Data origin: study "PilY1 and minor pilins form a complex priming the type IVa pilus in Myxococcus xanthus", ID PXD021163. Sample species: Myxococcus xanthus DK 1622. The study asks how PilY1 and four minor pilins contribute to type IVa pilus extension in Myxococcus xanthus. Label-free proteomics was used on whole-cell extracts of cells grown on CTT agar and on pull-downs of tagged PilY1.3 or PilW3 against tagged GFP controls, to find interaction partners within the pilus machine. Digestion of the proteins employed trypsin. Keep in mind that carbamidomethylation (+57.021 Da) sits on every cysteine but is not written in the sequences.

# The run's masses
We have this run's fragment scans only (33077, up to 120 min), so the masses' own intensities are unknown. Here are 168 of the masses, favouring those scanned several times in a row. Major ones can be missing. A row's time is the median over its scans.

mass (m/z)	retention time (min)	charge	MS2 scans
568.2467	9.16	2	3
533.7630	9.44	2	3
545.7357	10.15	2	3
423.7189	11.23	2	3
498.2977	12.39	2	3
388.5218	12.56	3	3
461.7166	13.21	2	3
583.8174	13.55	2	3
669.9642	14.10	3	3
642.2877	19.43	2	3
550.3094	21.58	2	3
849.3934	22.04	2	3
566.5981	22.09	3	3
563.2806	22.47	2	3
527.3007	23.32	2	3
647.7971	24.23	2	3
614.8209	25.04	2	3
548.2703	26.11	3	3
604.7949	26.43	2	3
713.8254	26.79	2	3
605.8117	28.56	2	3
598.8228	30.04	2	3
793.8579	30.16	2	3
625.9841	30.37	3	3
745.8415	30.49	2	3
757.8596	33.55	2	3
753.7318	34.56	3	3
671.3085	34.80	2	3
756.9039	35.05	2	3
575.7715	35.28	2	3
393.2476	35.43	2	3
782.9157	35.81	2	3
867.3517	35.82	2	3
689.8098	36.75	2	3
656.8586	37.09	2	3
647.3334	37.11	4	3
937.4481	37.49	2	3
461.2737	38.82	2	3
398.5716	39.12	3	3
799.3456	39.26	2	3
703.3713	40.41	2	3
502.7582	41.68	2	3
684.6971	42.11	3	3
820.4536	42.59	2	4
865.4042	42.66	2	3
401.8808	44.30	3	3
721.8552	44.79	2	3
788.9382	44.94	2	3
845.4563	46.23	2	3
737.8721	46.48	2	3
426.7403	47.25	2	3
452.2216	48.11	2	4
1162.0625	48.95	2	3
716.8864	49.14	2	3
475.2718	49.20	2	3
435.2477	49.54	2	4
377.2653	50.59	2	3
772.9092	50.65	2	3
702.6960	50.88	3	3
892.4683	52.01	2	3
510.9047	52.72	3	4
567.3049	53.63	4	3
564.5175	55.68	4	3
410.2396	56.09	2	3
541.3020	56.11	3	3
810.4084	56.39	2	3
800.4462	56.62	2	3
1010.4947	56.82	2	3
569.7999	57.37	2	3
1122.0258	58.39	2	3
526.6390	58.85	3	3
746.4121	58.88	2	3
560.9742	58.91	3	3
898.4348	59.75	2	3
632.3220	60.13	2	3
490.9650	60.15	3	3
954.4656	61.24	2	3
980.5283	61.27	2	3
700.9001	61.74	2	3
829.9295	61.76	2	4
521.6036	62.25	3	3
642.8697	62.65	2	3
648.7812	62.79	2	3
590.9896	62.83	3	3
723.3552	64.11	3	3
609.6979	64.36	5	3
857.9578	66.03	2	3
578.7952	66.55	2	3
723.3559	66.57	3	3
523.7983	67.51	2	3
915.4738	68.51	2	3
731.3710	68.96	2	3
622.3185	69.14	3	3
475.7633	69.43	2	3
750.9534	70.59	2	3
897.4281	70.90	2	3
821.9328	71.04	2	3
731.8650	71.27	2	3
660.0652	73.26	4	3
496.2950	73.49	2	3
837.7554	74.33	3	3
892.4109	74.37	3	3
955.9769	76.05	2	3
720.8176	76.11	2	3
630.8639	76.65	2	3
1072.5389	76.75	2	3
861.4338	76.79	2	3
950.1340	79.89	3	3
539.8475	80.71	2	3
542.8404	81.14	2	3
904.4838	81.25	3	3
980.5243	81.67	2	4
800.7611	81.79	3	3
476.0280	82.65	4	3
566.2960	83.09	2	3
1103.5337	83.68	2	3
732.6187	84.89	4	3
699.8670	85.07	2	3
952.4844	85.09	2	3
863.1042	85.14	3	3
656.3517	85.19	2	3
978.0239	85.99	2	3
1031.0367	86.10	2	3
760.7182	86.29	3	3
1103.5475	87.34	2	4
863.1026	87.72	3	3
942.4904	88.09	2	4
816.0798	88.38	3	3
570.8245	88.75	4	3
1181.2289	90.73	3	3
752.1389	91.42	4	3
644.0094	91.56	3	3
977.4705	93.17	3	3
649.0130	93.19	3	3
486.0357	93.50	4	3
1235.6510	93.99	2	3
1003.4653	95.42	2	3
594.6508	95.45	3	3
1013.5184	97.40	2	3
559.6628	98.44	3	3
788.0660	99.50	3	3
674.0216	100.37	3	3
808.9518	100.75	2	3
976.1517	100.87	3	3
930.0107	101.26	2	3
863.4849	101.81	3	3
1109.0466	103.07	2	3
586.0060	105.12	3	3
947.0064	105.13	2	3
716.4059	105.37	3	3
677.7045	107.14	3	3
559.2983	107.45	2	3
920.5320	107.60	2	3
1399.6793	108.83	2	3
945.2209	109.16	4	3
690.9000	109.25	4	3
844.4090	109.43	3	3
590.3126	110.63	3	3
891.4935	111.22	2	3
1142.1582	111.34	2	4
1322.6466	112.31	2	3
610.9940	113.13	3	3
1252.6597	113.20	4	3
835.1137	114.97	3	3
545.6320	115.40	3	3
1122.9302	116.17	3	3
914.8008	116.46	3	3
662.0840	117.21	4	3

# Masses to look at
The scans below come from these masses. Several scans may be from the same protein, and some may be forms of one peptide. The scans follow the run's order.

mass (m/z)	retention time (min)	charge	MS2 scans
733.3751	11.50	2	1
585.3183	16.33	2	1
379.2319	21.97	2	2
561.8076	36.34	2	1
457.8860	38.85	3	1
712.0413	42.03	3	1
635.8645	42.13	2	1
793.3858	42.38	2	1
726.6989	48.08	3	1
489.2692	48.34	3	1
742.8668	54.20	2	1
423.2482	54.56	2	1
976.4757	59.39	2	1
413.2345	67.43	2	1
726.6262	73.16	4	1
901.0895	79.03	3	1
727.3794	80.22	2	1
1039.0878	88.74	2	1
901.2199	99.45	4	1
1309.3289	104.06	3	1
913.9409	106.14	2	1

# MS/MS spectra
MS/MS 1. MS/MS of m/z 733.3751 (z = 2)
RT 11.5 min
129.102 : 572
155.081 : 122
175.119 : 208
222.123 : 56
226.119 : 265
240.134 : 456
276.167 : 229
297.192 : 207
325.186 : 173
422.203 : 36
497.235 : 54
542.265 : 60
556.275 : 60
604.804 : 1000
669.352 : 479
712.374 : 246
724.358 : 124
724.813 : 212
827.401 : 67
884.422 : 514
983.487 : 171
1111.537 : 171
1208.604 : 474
Peak labels:
internal PG: 155.081
y1: 175.119
internal PGA: 226.119
b2-H2O: 240.134
y2: 276.167
internal PGAV: 325.186
internal PGAVGD: 497.235
y4: 542.265
y11++: 556.275
y12++: 604.804
y6: 712.374
p-H2O++: 724.358
y7: 827.401
y8: 884.422
y9: 983.487
y11: 1111.537
y12: 1208.604
Proposed peptides: {"EKPGAVGDAVHETR": 0.99}
From: Iron-sulfur cluster-binding protein, Rieske family (MXAN_0981, Q1DDN1)

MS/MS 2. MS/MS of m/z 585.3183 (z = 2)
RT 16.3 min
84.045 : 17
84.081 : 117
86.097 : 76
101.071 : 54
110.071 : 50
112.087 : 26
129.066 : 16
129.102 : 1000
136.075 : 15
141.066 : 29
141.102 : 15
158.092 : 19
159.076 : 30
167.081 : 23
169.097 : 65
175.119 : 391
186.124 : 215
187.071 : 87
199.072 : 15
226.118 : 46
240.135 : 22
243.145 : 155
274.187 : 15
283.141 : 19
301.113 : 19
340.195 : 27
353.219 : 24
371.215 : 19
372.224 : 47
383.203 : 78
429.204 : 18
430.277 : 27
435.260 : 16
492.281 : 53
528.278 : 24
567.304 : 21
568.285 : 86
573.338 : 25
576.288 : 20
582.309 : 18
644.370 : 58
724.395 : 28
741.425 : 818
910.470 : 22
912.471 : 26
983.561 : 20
Peak labels:
imm. E-H2O: 84.045
imm. K-NH3: 84.081
imm. L/I: 86.097
imm. R-NH3: 112.087
internal PA-CO: 141.102
y1-NH3: 158.092
a2: 159.076
internal PA: 169.097
y1: 175.119
internal GK: 186.124
b2: 187.071
internal PAA: 240.135
internal GGK: 243.145
b4: 301.113
internal GGKP: 340.195
internal PAAL: 353.219
y7++: 371.215
b5: 429.204
y8++: 435.260
y10++: 492.281
y5: 573.338
y6: 644.370
y7-NH3: 724.395
y7: 741.425
y10: 983.561
Proposed peptides: {"GEGGKPAALVDR": 0.99}
From: Iron-sulfur cluster-binding protein, Rieske family (MXAN_0981, Q1DDN1)

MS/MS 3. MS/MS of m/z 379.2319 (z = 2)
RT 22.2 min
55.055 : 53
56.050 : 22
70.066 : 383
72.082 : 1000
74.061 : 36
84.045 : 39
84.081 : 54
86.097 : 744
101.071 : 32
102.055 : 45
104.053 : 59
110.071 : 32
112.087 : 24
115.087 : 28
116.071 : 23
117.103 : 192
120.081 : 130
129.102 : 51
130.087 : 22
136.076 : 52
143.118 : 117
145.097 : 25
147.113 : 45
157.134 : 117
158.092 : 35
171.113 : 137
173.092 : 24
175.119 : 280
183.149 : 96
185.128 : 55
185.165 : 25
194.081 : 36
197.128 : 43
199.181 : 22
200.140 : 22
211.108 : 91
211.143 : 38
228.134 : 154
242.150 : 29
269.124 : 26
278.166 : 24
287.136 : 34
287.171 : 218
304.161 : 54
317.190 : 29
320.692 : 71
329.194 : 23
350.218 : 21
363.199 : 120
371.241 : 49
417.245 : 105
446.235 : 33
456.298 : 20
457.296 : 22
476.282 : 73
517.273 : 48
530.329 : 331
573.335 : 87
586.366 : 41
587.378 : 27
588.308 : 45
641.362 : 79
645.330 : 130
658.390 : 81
Peak labels:
imm. V: 72.082
imm. E-H2O: 84.045
imm. L/I: 86.097
imm. E: 102.055
imm. R-NH3: 112.087
a2: 143.118
y1-NH3: 158.092
b2: 171.113
y1: 175.119
a3: 200.140
b3: 228.134
internal AGL: 242.150
y2-NH3: 287.136
y2: 304.161
y6-H2O++: 320.692
y3: 417.245
y4: 530.329
y6-NH3: 641.362
y6: 658.390
Proposed peptides: {"VAGLLER": 0.99}
From: Arsenate reductase (MXAN_0575, Q1DET0)

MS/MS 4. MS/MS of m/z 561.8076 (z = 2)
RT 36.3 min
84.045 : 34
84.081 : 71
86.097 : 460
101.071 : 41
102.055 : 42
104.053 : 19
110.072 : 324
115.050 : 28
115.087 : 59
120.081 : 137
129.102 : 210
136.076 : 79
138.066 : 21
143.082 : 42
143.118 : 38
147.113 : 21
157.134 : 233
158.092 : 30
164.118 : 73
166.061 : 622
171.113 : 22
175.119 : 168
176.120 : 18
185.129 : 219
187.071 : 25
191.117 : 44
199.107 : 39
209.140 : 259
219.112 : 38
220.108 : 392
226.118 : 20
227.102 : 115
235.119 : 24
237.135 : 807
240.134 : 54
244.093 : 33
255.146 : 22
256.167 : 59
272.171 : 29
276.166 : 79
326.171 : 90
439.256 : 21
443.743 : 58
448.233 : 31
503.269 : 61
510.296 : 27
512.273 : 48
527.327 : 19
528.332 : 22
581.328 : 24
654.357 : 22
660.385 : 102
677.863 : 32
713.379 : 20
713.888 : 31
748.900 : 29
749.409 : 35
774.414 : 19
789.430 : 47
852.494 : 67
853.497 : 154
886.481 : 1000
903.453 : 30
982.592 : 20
Peak labels:
imm. E-H2O: 84.045
imm. L/I: 86.097
imm. E: 102.055
imm. M: 104.053
imm. H: 110.072
internal AA-CO: 115.087
internal AA: 143.082
internal LA-CO: 157.134
y1-NH3: 158.092
y1: 175.119
internal LA: 185.129
internal PE-CO: 199.107
a2: 209.140
internal PE: 227.102
internal HP: 235.119
b2: 237.135
internal LAA: 256.167
internal PEV: 326.171
internal PEVL: 439.256
y8++: 443.743
y4: 448.233
y9-H2O++: 503.269
y9++: 512.273
internal PEVLAA: 581.328
y6: 660.385
y7: 789.430
y8: 886.481
Proposed peptides: {"VHPEVLAAMR": 0.99}
From: Arsenate reductase (MXAN_0575, Q1DET0)

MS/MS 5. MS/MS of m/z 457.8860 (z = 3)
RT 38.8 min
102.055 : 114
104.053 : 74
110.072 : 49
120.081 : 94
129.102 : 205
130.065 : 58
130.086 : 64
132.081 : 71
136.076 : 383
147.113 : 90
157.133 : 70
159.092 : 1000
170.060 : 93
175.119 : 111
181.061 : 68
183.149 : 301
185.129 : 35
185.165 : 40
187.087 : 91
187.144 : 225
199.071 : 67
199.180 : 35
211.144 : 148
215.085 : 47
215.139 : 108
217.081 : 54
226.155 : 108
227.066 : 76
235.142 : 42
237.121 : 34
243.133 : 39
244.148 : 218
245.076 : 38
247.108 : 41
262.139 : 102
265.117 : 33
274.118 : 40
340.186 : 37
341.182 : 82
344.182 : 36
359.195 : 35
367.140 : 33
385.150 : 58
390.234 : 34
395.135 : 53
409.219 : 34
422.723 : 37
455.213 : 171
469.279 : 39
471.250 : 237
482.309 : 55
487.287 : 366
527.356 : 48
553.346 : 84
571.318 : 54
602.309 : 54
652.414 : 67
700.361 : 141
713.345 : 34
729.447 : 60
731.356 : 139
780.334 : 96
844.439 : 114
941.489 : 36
Peak labels:
a1: 102.055
y1-H2O: 129.102
y1-NH3: 130.086
y1: 147.113
imm. W: 159.092
internal PL-CO: 183.149
internal PL: 211.144
internal LE-CO: 215.139
a2: 217.081
internal PK: 226.155
b2-H2O: 227.066
y4-H2O++: 235.142
internal LE: 243.133
y4++: 244.148
b2: 245.076
y2: 262.139
internal PLE: 340.186
internal DPK: 341.182
y3: 390.234
y7++: 422.723
internal PLED: 455.213
y4-H2O: 469.279
y8++: 471.250
y4: 487.287
y5: 602.309
y6-H2O: 713.345
y6: 731.356
y7: 844.439
y8: 941.489
Proposed peptides: {"EDWPLEDPKDK": 0.99}
From: Arsenate reductase (MXAN_0575, Q1DET0)

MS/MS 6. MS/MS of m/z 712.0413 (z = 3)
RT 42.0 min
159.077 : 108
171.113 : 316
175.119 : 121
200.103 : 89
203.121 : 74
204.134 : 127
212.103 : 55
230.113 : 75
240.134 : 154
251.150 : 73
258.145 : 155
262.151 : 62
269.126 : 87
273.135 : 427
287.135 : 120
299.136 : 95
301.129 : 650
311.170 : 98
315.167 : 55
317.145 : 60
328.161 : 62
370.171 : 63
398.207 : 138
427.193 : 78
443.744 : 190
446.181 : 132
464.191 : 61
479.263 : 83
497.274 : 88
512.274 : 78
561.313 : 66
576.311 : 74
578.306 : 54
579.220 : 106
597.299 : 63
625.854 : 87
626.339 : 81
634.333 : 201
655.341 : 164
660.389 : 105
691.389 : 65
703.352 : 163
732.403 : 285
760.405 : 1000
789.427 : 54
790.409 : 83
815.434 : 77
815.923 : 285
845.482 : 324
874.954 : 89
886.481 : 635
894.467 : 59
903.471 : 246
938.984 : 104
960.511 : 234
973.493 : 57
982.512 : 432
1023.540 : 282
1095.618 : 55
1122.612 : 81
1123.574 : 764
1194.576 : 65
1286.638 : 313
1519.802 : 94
Against scan 4, the neutral mass is about 1011.50 Da heavier. Shared peaks include scan 4's y1, y6, y7, y8, y8++ and y9++.
Peak labels:
internal SA: 159.077
b2: 171.113
y1: 175.119
internal TQ-H2O: 212.103
internal TQ: 230.113
b3-H2O: 240.134
b3: 258.145
internal GTQ-H2O: 269.126
internal GTQ: 287.135
b4-H2O: 311.170
internal VSAG: 315.167
internal SAGT: 317.145
y8++: 443.744
internal PGDKV: 497.274
y9++: 512.274
y5: 561.313
b7-H2O: 597.299
y11++: 625.854
internal PGDKVH: 634.333
y19+++: 655.341
y6: 660.389
y14++: 760.405
y7: 789.427
y15-H2O++: 815.434
y15-NH3++: 815.923
y16++: 874.954
y8: 886.481
y17-H2O++: 894.467
y17++: 903.471
y18++: 938.984
y19-H2O++: 973.493
y19++: 982.512
y9: 1023.540
y10: 1122.612
y14: 1519.802
Proposed peptides: {"AVSAGTQPGDKVHPEVLAAMR": 0.99}
From: Arsenate reductase (MXAN_0575, Q1DET0)
Further peaks fit a co-eluting peptide: HYYDIGVAVSGSR/2 at m/z 712.35, with y2 262.151, b2 301.129, b3 464.191, y6 576.311, b4 579.220, y8 732.403, y9 845.482, y10 960.511, y11 1123.574, y12 1286.638

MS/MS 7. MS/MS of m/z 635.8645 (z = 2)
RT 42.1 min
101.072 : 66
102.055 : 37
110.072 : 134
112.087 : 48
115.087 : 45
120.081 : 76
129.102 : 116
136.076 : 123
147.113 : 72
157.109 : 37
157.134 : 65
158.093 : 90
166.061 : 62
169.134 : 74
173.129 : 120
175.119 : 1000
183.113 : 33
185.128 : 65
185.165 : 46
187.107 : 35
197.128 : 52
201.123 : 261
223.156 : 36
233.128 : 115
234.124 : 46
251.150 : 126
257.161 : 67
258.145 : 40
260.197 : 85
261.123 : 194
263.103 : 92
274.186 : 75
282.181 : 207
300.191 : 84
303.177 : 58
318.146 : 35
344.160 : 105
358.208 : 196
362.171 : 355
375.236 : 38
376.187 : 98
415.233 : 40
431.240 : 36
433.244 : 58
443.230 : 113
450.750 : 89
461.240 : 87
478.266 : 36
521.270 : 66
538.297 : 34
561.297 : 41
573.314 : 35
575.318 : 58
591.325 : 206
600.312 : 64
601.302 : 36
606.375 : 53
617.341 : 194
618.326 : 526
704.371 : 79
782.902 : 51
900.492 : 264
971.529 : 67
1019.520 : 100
Peak labels:
imm. H: 110.072
imm. F: 120.081
y1-H2O: 129.102
y1: 147.113
a2: 173.129
b2-H2O: 183.113
b2: 201.123
internal SVA: 258.145
b3-H2O: 282.181
b3: 300.191
y3: 431.240
y8++: 450.750
y6: 704.371
y8: 900.492
y9: 971.529
Proposed peptides: {"LSVAPVTATHFK": 0.99}
From: EVE domain-containing protein (MXAN_3223, Q1D7F1)

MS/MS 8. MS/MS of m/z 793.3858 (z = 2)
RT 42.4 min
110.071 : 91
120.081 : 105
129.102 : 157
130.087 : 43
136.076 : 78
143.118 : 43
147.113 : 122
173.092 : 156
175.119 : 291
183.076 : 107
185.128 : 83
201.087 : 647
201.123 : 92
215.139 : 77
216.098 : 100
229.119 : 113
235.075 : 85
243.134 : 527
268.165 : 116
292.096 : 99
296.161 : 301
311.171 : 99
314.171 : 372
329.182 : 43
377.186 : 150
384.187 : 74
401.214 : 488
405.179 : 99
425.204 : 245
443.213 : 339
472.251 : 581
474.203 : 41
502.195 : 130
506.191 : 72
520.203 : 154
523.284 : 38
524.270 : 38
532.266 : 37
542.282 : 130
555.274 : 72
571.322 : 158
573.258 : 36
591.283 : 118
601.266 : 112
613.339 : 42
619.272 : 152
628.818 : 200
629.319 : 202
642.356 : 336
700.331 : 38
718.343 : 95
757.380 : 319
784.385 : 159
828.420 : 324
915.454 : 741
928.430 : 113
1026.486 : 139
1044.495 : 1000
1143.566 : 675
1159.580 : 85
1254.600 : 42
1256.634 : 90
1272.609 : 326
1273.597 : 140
Peak labels:
a2: 173.092
y1: 175.119
b2-H2O: 183.076
internal AL: 185.128
b2: 201.087
internal EV-CO: 201.123
internal LE-CO: 215.139
internal EV: 229.119
internal LE: 243.134
internal VAP: 268.165
b3-H2O: 296.161
b3: 314.171
y3-NH3: 384.187
y3: 401.214
b4-H2O: 425.204
b4: 443.213
y4: 472.251
b5-H2O: 524.270
b5: 542.282
y5: 571.322
y6: 642.356
y7: 757.380
p-H2O++: 784.385
y8: 828.420
y9: 915.454
y10-H2O: 1026.486
y10: 1044.495
y11: 1143.566
y12-H2O: 1254.600
y12: 1272.609
Proposed peptides: {"EALEVESADAVAPER": 0.99}
From: Polyketide synthase type I (MXAN_3620, Q1D6B6)

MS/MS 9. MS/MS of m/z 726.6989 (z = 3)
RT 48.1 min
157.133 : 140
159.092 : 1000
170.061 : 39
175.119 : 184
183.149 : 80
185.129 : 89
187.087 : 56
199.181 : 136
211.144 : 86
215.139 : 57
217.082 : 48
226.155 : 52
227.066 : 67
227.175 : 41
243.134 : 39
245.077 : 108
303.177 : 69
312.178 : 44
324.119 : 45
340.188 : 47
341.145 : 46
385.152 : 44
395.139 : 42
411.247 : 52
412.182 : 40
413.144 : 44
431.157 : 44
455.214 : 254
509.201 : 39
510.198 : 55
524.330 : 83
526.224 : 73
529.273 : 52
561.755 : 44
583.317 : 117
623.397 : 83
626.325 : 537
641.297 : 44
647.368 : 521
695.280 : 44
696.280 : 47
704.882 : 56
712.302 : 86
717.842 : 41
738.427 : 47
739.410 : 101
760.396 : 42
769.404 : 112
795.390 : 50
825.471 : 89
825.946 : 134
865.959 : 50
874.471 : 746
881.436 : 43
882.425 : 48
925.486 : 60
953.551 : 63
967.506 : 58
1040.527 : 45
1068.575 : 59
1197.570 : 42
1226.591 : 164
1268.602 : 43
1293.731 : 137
Relative to scan 5, the neutral mass is about 806.44 Da heavier. The peaks in common include that scan's b2. Moved by the same mass, divided by the ion's charge: scan 5's y1 to 953.551 (y8 here), y2 to 1068.575 (y9 here), y4 to 1293.731 (y11 here), y4++ to 647.368 (y11++ here), y7++ to 825.946 (y14++ here).
Peak labels:
imm. W: 159.092
y1: 175.119
internal PL-CO: 183.149
internal PL: 211.144
internal LE-CO: 215.139
a2: 217.082
internal PK: 226.155
b2-H2O: 227.066
internal LE: 243.134
b2: 245.077
y2: 312.178
internal PLE: 340.188
y3: 411.247
b3-H2O: 413.144
b3: 431.157
internal PLED: 455.214
b4-H2O: 510.198
y4: 524.330
y15+++: 583.317
y5: 623.397
b5: 641.297
y11++: 647.368
y12++: 704.882
y6: 738.427
y13-H2O++: 760.396
y13++: 769.404
y14++: 825.946
y15-NH3++: 865.959
y15++: 874.471
y8: 953.551
y16++: 967.506
y9: 1068.575
y11: 1293.731
Proposed peptides: {"EDWPLEDPKDKSDVLVHR": 0.99}
From: Arsenate reductase (MXAN_0575, Q1DET0)

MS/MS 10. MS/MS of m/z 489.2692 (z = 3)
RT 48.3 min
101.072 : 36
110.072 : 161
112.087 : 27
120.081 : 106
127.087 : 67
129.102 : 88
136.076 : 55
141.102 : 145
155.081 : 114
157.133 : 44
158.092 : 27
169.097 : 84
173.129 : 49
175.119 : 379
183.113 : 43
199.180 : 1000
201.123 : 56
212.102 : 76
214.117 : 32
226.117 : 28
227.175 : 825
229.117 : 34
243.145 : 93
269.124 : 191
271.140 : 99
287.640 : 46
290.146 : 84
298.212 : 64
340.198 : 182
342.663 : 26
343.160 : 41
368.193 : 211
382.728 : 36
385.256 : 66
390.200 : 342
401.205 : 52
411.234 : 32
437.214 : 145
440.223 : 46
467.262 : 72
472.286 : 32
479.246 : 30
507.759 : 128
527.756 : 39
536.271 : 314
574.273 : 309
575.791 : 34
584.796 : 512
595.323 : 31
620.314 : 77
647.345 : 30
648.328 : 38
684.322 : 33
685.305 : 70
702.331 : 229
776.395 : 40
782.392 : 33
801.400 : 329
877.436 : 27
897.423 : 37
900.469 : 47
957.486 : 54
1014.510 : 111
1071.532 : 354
Peak labels:
imm. Q: 101.072
imm. H: 110.072
imm. R-NH3: 112.087
imm. F: 120.081
internal PG-CO: 127.087
internal AP-CO: 141.102
internal PG: 155.081
y1-NH3: 158.092
internal AP: 169.097
y1: 175.119
a2: 199.180
internal PGG: 212.102
internal GGV: 214.117
internal APG: 226.117
b2: 227.175
internal PGGG: 269.124
internal GGGV: 271.140
y4++: 287.640
y2: 290.146
b3: 298.212
y5-H2O++: 342.663
y5-NH3++: 343.160
internal PGGGV: 368.193
y11+++: 390.200
y6++: 401.205
y3: 437.214
internal PGGGVV: 467.262
y8++: 479.246
y9++: 507.759
y10-NH3++: 527.756
y10++: 536.271
y4: 574.273
y11-H2O++: 575.791
y11++: 584.796
y12++: 620.314
y5-H2O: 684.322
y5-NH3: 685.305
y5: 702.331
y6: 801.400
y7: 900.469
y8: 957.486
y9: 1014.510
y10: 1071.532
Proposed peptides: {"LLAPGGGVVQHFDR": 0.99}
From: Iron-sulfur cluster-binding protein, Rieske family (MXAN_0981, Q1DDN1)

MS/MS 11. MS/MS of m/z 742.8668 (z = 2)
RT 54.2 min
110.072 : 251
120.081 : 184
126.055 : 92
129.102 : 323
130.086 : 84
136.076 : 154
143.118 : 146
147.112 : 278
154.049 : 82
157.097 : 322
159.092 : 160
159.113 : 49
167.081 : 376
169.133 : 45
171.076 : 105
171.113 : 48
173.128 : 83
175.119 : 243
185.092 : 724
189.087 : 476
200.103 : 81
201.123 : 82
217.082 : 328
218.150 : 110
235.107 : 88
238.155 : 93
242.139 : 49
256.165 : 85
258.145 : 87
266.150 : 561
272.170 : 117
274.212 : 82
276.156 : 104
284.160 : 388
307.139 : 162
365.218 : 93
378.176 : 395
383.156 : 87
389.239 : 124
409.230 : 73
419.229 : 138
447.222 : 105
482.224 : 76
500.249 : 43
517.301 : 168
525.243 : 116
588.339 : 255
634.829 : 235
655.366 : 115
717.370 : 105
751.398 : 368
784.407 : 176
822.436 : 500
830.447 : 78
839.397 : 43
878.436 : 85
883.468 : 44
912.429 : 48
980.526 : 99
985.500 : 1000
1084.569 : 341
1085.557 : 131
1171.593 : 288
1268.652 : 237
Peak labels:
y1-H2O: 129.102
y1-NH3: 130.086
imm. Y: 136.076
y1: 147.112
internal PS-CO: 157.097
internal PS-H2O: 167.081
internal PS: 185.092
a2: 189.087
internal AQ: 200.103
b2: 217.082
internal YA: 235.107
y2-H2O: 258.145
internal PSV-H2O: 266.150
y2: 276.156
internal PSV: 284.160
b4-H2O: 383.156
y3: 389.239
internal PSVY: 447.222
b5-H2O: 482.224
y4: 517.301
y5: 588.339
y11++: 634.829
y6: 751.398
y7: 822.436
y8: 985.500
y9: 1084.569
y10: 1171.593
y11: 1268.652
Proposed peptides: {"SEPSVYAYAQLEK": 0.99}
From: EVE domain-containing protein (MXAN_3223, Q1D7F1)

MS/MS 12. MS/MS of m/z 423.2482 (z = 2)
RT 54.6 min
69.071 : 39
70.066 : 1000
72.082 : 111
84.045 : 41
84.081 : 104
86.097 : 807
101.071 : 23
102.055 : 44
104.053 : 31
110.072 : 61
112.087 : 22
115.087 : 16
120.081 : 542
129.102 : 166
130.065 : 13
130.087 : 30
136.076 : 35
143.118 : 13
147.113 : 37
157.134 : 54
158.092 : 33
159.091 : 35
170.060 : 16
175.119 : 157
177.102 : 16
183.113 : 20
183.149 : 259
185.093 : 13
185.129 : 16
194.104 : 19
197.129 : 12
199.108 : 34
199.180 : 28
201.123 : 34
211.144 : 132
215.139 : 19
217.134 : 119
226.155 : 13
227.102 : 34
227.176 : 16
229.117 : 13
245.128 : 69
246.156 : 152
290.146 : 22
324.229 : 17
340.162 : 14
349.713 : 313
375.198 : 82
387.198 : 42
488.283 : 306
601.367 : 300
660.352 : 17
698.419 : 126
Peak labels:
imm. P: 70.066
imm. E-H2O: 84.045
imm. L/I: 86.097
imm. E: 102.055
imm. R-NH3: 112.087
imm. F: 120.081
y1-NH3: 158.092
y1: 175.119
internal PL-CO: 183.149
internal LL-CO: 199.180
internal PL: 211.144
a2: 217.134
internal LL: 227.176
b2: 245.128
y2: 246.156
internal PLL: 324.229
y6++: 349.713
y3: 375.198
y4: 488.283
y5: 601.367
y6: 698.419
Proposed peptides: {"FPLLEAR": 0.99}
From: Iron-sulfur cluster-binding protein, Rieske family (MXAN_0981, Q1DDN1)

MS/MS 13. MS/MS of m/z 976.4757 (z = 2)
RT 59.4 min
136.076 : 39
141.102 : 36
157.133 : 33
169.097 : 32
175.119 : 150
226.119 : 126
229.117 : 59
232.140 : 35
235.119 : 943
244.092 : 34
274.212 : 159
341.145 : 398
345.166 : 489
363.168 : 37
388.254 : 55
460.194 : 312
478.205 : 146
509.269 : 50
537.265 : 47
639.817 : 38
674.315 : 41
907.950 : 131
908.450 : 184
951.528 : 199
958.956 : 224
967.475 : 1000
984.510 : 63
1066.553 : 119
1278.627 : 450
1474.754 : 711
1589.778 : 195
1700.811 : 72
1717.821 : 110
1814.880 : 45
Peak labels:
y1: 175.119
internal PQ: 226.119
y2: 232.140
b2: 235.119
internal QD: 244.092
internal PQD: 341.145
b3-H2O: 345.166
b4-H2O: 460.194
b4: 478.205
internal PQDPV: 537.265
y12++: 639.817
b6: 674.315
y17++: 907.950
y17++ isotope: 908.450
y9: 951.528
p-H2O++: 967.475
y10: 1066.553
y12: 1278.627
y14: 1474.754
y15: 1589.778
y16-NH3: 1700.811
y16: 1717.821
y17: 1814.880
Proposed peptides: {"HPQDPVPDDAFLSTTVGR": 0.99}
From: Polyketide synthase type I (MXAN_3620, Q1D6B6)

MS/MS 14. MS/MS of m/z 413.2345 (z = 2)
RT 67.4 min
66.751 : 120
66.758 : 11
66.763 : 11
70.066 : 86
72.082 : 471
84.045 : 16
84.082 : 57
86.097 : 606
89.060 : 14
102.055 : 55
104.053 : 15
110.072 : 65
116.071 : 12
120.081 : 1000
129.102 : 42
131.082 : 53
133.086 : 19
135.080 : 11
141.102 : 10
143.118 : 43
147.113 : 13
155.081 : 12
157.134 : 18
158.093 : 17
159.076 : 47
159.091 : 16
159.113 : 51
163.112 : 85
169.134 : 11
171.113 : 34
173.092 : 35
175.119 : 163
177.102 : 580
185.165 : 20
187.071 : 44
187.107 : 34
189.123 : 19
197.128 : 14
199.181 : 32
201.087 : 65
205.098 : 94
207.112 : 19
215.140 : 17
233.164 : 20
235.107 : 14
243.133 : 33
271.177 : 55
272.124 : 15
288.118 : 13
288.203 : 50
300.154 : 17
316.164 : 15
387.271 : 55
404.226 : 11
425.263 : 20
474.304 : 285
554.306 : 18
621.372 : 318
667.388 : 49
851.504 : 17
Peak labels:
imm. V: 72.082
imm. L/I: 86.097
imm. F: 120.081
y1-NH3: 158.093
internal SV-CO: 159.113
y1: 175.119
a2: 177.102
internal SV: 187.107
b2: 205.098
internal FS-CO: 207.112
internal FS: 235.107
y2-NH3: 271.177
y2: 288.203
y3: 387.271
p-H2O++: 404.226
y4: 474.304
y5: 621.372
Proposed peptides: {"GFFSVLR": 0.99}
From: Polyketide synthase type I (MXAN_3620, Q1D6B6)

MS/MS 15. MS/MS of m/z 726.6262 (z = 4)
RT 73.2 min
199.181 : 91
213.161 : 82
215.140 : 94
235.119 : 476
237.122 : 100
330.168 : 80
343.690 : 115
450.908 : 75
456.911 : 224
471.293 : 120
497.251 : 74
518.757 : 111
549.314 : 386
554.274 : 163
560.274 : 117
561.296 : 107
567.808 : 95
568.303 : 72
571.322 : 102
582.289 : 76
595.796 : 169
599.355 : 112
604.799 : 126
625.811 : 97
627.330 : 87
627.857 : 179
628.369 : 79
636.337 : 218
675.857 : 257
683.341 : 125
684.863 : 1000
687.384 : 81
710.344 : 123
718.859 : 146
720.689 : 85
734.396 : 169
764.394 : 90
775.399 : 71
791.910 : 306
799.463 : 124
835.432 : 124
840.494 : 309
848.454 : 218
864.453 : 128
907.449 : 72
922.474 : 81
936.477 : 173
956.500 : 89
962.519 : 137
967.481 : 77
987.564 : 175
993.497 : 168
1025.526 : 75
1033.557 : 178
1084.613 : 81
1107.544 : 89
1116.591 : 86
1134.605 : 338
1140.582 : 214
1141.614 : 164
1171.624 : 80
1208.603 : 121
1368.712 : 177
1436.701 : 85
Peak labels:
internal TL: 215.140
internal PH: 235.119
internal TLD: 330.168
y6++: 343.690
y12+++: 456.911
b10++: 497.251
y5: 549.314
b11++: 554.274
y10++: 567.808
b12-H2O++: 595.796
b12++: 604.799
y11-H2O++: 627.330
y11++: 636.337
y12-H2O++: 675.857
y12++: 684.863
b14-NH3++: 710.344
b14++: 718.859
y13++: 734.396
y14++: 791.910
y7: 799.463
y15++: 848.454
b9: 864.453
y8: 962.519
b10: 993.497
y9: 1033.557
b11: 1107.544
y10-H2O: 1116.591
y10: 1134.605
y12: 1368.712
b14: 1436.701
Proposed peptides: {"APGSLHSTLENTLDVPHTAYLHGGLFR": 0.99}
From: Iron-sulfur cluster-binding protein, Rieske family (MXAN_0981, Q1DDN1)

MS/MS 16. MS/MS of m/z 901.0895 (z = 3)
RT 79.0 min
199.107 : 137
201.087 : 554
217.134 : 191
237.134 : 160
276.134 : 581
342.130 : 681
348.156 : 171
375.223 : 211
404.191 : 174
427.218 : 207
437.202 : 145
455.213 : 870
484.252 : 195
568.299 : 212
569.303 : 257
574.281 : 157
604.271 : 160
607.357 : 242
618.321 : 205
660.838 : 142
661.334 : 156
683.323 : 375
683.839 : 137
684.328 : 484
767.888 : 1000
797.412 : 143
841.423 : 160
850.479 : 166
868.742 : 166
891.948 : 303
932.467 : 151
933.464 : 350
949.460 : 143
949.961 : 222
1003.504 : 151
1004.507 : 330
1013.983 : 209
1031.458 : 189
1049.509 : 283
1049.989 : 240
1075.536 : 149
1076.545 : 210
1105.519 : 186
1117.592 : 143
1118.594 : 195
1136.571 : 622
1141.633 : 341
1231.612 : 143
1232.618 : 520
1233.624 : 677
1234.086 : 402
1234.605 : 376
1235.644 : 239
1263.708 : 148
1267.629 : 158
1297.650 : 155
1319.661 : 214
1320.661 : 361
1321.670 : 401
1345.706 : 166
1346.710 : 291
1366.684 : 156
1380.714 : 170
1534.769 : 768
Peak labels:
b2: 201.087
b3: 348.156
internal FQQ: 404.191
b5: 604.271
y5: 607.357
y11++: 618.321
y12++: 683.839
y14++: 767.888
y15++: 841.423
y7: 850.479
y16++: 891.948
y17++: 949.460
y17++ isotope: 949.961
y18++: 1013.983
y19++: 1049.509
y10: 1136.571
y11: 1235.644
y12: 1366.684
y14: 1534.769
Proposed peptides: {"AEFQQAEDTFPAMVGNDKDFLATR": 0.99}
From: Polyketide synthase type I (MXAN_3620, Q1D6B6)

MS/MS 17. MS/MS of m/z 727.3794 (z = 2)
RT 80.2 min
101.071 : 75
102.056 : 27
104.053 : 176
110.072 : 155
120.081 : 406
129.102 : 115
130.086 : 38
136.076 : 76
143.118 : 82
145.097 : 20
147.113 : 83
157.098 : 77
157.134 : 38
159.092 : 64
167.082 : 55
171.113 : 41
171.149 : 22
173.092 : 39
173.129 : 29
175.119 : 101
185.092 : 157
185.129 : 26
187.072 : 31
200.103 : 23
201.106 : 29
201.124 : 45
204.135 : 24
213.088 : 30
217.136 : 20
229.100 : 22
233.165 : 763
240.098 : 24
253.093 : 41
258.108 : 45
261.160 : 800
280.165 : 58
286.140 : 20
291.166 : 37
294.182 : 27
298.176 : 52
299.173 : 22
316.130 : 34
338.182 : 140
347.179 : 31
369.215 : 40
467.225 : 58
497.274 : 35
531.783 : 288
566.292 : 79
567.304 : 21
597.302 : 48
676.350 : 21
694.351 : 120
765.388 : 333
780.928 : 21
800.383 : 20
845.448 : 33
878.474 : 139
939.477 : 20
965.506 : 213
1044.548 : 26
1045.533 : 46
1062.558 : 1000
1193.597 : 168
Peak labels:
imm. Q: 101.071
imm. E: 102.056
imm. M: 104.053
imm. F: 120.081
imm. Y: 136.076
internal PS-CO: 157.098
internal IA-CO: 157.134
internal PS-H2O: 167.082
internal SI-CO: 173.129
y1: 175.119
internal PS: 185.092
internal IA: 185.129
internal AQ: 200.103
internal MP-CO: 201.106
internal SI: 201.124
internal MP: 229.100
a2: 233.165
b2: 261.160
internal PSI-H2O: 280.165
internal PSI: 298.176
internal AQV: 299.173
internal MPS: 316.130
y2: 338.182
internal PSIA: 369.215
y3: 467.225
internal PSIAQ: 497.274
y9++: 531.783
y4: 566.292
y10++: 597.302
y5: 694.351
y6: 765.388
y7: 878.474
y8: 965.506
y9-H2O: 1044.548
y9-NH3: 1045.533
y9: 1062.558
y10: 1193.597
Proposed peptides: {"FLMPSIAQVEYR": 0.99}
From: Iron-sulfur cluster-binding protein, Rieske family (MXAN_0981, Q1DDN1)

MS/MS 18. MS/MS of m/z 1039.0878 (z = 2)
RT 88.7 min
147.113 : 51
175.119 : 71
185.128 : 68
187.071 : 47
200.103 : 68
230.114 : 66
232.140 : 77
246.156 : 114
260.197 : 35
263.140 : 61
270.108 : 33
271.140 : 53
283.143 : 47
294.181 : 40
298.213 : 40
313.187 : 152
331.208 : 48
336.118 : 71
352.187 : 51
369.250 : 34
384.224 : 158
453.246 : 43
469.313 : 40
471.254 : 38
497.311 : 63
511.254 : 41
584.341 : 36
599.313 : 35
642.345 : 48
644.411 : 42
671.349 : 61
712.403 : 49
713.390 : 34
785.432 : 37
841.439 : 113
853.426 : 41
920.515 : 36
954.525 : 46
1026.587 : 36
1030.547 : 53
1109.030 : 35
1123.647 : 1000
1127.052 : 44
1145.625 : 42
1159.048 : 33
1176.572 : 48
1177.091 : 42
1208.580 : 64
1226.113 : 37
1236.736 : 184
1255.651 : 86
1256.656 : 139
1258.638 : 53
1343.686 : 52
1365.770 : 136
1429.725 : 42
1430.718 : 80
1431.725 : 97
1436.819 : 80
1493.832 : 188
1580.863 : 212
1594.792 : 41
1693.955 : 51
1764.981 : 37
Peak labels:
y1: 175.119
b2: 185.128
internal AQ: 200.103
y2: 232.140
internal AQA: 271.140
b3: 313.187
y3: 331.208
b4: 384.224
a5: 469.313
b5: 497.311
b6: 584.341
y6: 644.411
b8: 712.403
b9: 841.439
b10: 954.525
y10: 1026.587
y11: 1123.647
y12: 1236.736
y13: 1365.770
y14: 1436.819
y15: 1493.832
y16: 1580.863
y17: 1693.955
y18: 1764.981
Proposed peptides: {"LAQALSGAELPGPVELTVVGR": 0.99}
From: Polyketide synthase type I (MXAN_3620, Q1D6B6)

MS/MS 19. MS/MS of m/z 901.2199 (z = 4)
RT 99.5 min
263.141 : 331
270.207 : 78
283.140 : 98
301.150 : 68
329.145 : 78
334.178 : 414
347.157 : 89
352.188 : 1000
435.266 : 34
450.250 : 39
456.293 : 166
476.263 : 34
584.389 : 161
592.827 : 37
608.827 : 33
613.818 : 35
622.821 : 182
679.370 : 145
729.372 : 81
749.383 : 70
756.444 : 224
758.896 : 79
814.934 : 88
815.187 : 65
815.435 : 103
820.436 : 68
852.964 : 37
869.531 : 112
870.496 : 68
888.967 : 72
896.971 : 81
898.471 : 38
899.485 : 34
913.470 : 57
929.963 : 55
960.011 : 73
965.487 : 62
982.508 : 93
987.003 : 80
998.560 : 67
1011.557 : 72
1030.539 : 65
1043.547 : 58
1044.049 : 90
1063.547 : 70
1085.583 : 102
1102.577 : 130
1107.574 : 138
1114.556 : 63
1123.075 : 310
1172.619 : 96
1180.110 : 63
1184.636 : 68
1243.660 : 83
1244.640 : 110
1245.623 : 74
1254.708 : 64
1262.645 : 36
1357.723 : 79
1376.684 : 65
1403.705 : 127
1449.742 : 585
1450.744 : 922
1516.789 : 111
Peak labels:
internal PNA: 283.140
internal GDK: 301.150
b4-H2O: 329.145
b4: 347.157
y8++: 435.266
y4: 456.293
internal PAGHI: 476.263
y5: 584.389
b13-H2O++: 613.818
b13++: 622.821
b14++: 679.370
internal PNAWFI: 729.372
y7: 756.444
y14++: 758.896
y15++: 815.435
b17++: 820.436
y8: 869.531
y16++: 888.967
p-NH3++++: 896.971
y24+++: 898.471
b18++: 913.470
b19++: 987.003
y9: 998.560
b20++: 1043.547
b20++ isotope: 1044.049
y10: 1085.583
b12: 1107.574
y20-NH3++: 1114.556
y20++: 1123.075
y11: 1172.619
b22++: 1180.110
y12: 1243.660
b13: 1244.640
b14: 1357.723
y13: 1403.705
y14: 1516.789
Proposed peptides: {"TSGTPAGHISVVHLPNAWFILCASSELGDKPLAR": 0.99}
From: Iron-sulfur cluster-binding protein, Rieske family (MXAN_0981, Q1DDN1)

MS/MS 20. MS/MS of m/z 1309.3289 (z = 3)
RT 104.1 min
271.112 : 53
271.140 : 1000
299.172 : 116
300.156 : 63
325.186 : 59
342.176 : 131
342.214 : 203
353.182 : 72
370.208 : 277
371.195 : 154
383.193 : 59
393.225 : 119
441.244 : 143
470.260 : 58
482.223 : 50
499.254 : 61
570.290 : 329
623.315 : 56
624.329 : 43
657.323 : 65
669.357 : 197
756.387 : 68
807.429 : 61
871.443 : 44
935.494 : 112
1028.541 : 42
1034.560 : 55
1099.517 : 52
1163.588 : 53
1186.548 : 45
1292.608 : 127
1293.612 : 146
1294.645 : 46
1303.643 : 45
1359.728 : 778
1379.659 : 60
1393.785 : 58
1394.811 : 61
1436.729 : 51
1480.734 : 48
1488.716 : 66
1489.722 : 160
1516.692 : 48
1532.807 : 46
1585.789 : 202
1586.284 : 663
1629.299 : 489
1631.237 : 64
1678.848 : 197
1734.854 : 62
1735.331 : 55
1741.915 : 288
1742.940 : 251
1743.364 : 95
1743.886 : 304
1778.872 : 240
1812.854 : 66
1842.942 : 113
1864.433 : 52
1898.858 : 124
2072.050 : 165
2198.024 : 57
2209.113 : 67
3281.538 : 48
Peak labels:
b3: 271.140
internal QAV: 299.172
internal VAE: 300.156
a4: 342.214
b4-NH3: 353.182
b4: 370.208
internal AVAE: 371.195
internal PLGD: 383.193
y3: 393.225
b5: 441.244
b6: 570.290
y5: 623.315
b7: 669.357
b8: 756.387
y7: 807.429
y8: 935.494
y9: 1034.560
p-NH3+++: 1303.643
y12: 1359.728
y30++: 1585.789
y30++ isotope: 1586.284
y31++: 1629.299
y32++: 1678.848
y33-NH3++: 1734.854
y16: 1741.915
y33++: 1743.364
y34++: 1778.872
y17: 1842.942
y20: 2072.050
y21: 2209.113
Proposed peptides: {"AQAVAEVSPDSISYVEAHGTATPLGDPVEVQALTEAFR": 0.90}
From: Polyketide synthase type I (MXAN_3620, Q1D6B6)

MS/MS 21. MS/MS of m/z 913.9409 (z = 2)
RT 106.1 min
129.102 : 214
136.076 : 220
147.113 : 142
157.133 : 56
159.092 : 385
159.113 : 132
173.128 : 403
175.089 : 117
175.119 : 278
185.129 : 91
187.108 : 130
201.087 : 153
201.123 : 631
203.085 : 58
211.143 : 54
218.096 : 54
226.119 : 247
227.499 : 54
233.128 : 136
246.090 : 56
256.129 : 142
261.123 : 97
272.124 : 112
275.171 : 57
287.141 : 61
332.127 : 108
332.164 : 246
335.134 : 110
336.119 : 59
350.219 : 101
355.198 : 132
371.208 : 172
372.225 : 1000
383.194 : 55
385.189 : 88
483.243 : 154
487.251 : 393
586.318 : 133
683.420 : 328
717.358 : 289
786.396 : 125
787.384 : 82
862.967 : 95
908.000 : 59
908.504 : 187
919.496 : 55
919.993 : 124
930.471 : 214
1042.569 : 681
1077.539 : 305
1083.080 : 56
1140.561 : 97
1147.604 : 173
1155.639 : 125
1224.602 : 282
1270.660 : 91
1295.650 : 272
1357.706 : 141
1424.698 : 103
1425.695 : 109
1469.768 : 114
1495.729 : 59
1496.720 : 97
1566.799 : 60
Peak labels:
y1-H2O: 129.102
y1: 147.113
a2: 173.128
internal MA-CO: 175.089
internal AE: 201.087
b2: 201.123
internal MA: 203.085
internal PQ: 226.119
internal AEA: 272.124
y2: 275.171
internal MAE: 332.127
b3: 332.164
y3-NH3: 355.198
y3: 372.225
b4-H2O: 385.189
y4: 487.251
y5: 586.318
y6: 717.358
y8: 930.471
y9: 1077.539
y10: 1224.602
y11: 1295.650
y12: 1424.698
y12 isotope: 1425.695
y13: 1495.729
y13 isotope: 1496.720
Proposed peptides: {"SLMAEAFFNVMVDPQK": 0.99}
From: Arsenate reductase (MXAN_0575, Q1DET0)

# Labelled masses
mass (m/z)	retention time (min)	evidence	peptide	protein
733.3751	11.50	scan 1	EKPGAVGDAVHETR	Iron-sulfur cluster-binding protein, Rieske family (Q1DDN1)
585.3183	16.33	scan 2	GEGGKPAALVDR	Iron-sulfur cluster-binding protein, Rieske family (Q1DDN1)
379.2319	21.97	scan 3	VAGLLER	Arsenate reductase (Q1DET0)
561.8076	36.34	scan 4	VHPEVLAAMR	Arsenate reductase (Q1DET0)
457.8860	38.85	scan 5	EDWPLEDPKDK	Arsenate reductase (Q1DET0)
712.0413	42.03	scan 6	AVSAGTQPGDKVHPEVLAAMR	Arsenate reductase (Q1DET0)
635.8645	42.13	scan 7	LSVAPVTATHFK	EVE domain-containing protein (Q1D7F1)
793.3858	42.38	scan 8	EALEVESADAVAPER	Polyketide synthase type I (Q1D6B6)
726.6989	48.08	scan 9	EDWPLEDPKDKSDVLVHR	Arsenate reductase (Q1DET0)
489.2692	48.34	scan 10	LLAPGGGVVQHFDR	Iron-sulfur cluster-binding protein, Rieske family (Q1DDN1)
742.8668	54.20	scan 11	SEPSVYAYAQLEK	EVE domain-containing protein (Q1D7F1)
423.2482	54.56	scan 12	FPLLEAR	Iron-sulfur cluster-binding protein, Rieske family (Q1DDN1)
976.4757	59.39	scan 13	HPQDPVPDDAFLSTTVGR	Polyketide synthase type I (Q1D6B6)
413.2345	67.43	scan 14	GFFSVLR	Polyketide synthase type I (Q1D6B6)
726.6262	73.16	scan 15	APGSLHSTLENTLDVPHTAYLHGGLFR	Iron-sulfur cluster-binding protein, Rieske family (Q1DDN1)
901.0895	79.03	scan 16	AEFQQAEDTFPAMVGNDKDFLATR	Polyketide synthase type I (Q1D6B6)
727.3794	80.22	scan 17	FLMPSIAQVEYR	Iron-sulfur cluster-binding protein, Rieske family (Q1DDN1)
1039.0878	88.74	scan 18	LAQALSGAELPGPVELTVVGR	Polyketide synthase type I (Q1D6B6)
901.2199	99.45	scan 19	TSGTPAGHISVVHLPNAWFILCASSELGDKPLAR	Iron-sulfur cluster-binding protein, Rieske family (Q1DDN1)
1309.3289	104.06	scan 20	AQAVAEVSPDSISYVEAHGTATPLGDPVEVQALTEAFR	Polyketide synthase type I (Q1D6B6)
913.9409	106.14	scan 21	SLMAEAFFNVMVDPQK	Arsenate reductase (Q1DET0)

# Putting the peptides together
- Scans 1, 2, 10, 12, 15, 17 and 19: 7 peptides of Iron-sulfur cluster-binding protein, Rieske family (MXAN_0981, Q1DDN1). These scans cover residues 9-42, 54-65, 144-150, 161-187, 223-248 and 345-358 of its 363 residues.
- Scans 3, 4, 5, 6, 9 and 21: 6 peptides of Arsenate reductase (MXAN_0575, Q1DET0). These scans cover residues 15-30, 33-53, 96-113 and 122-128 of its 135 residues.
- Scans 7 and 11: 2 peptides of EVE domain-containing protein (MXAN_3223, Q1D7F1). These scans cover residues 11-23 and 119-130 of its 142 residues.
- Scans 8, 13, 14, 16, 18 and 20: 6 peptides of Polyketide synthase type I (MXAN_3620, Q1D6B6). These scans cover residues 144-167, 304-341, 835-852 and 1021-1063 of its 1507 residues.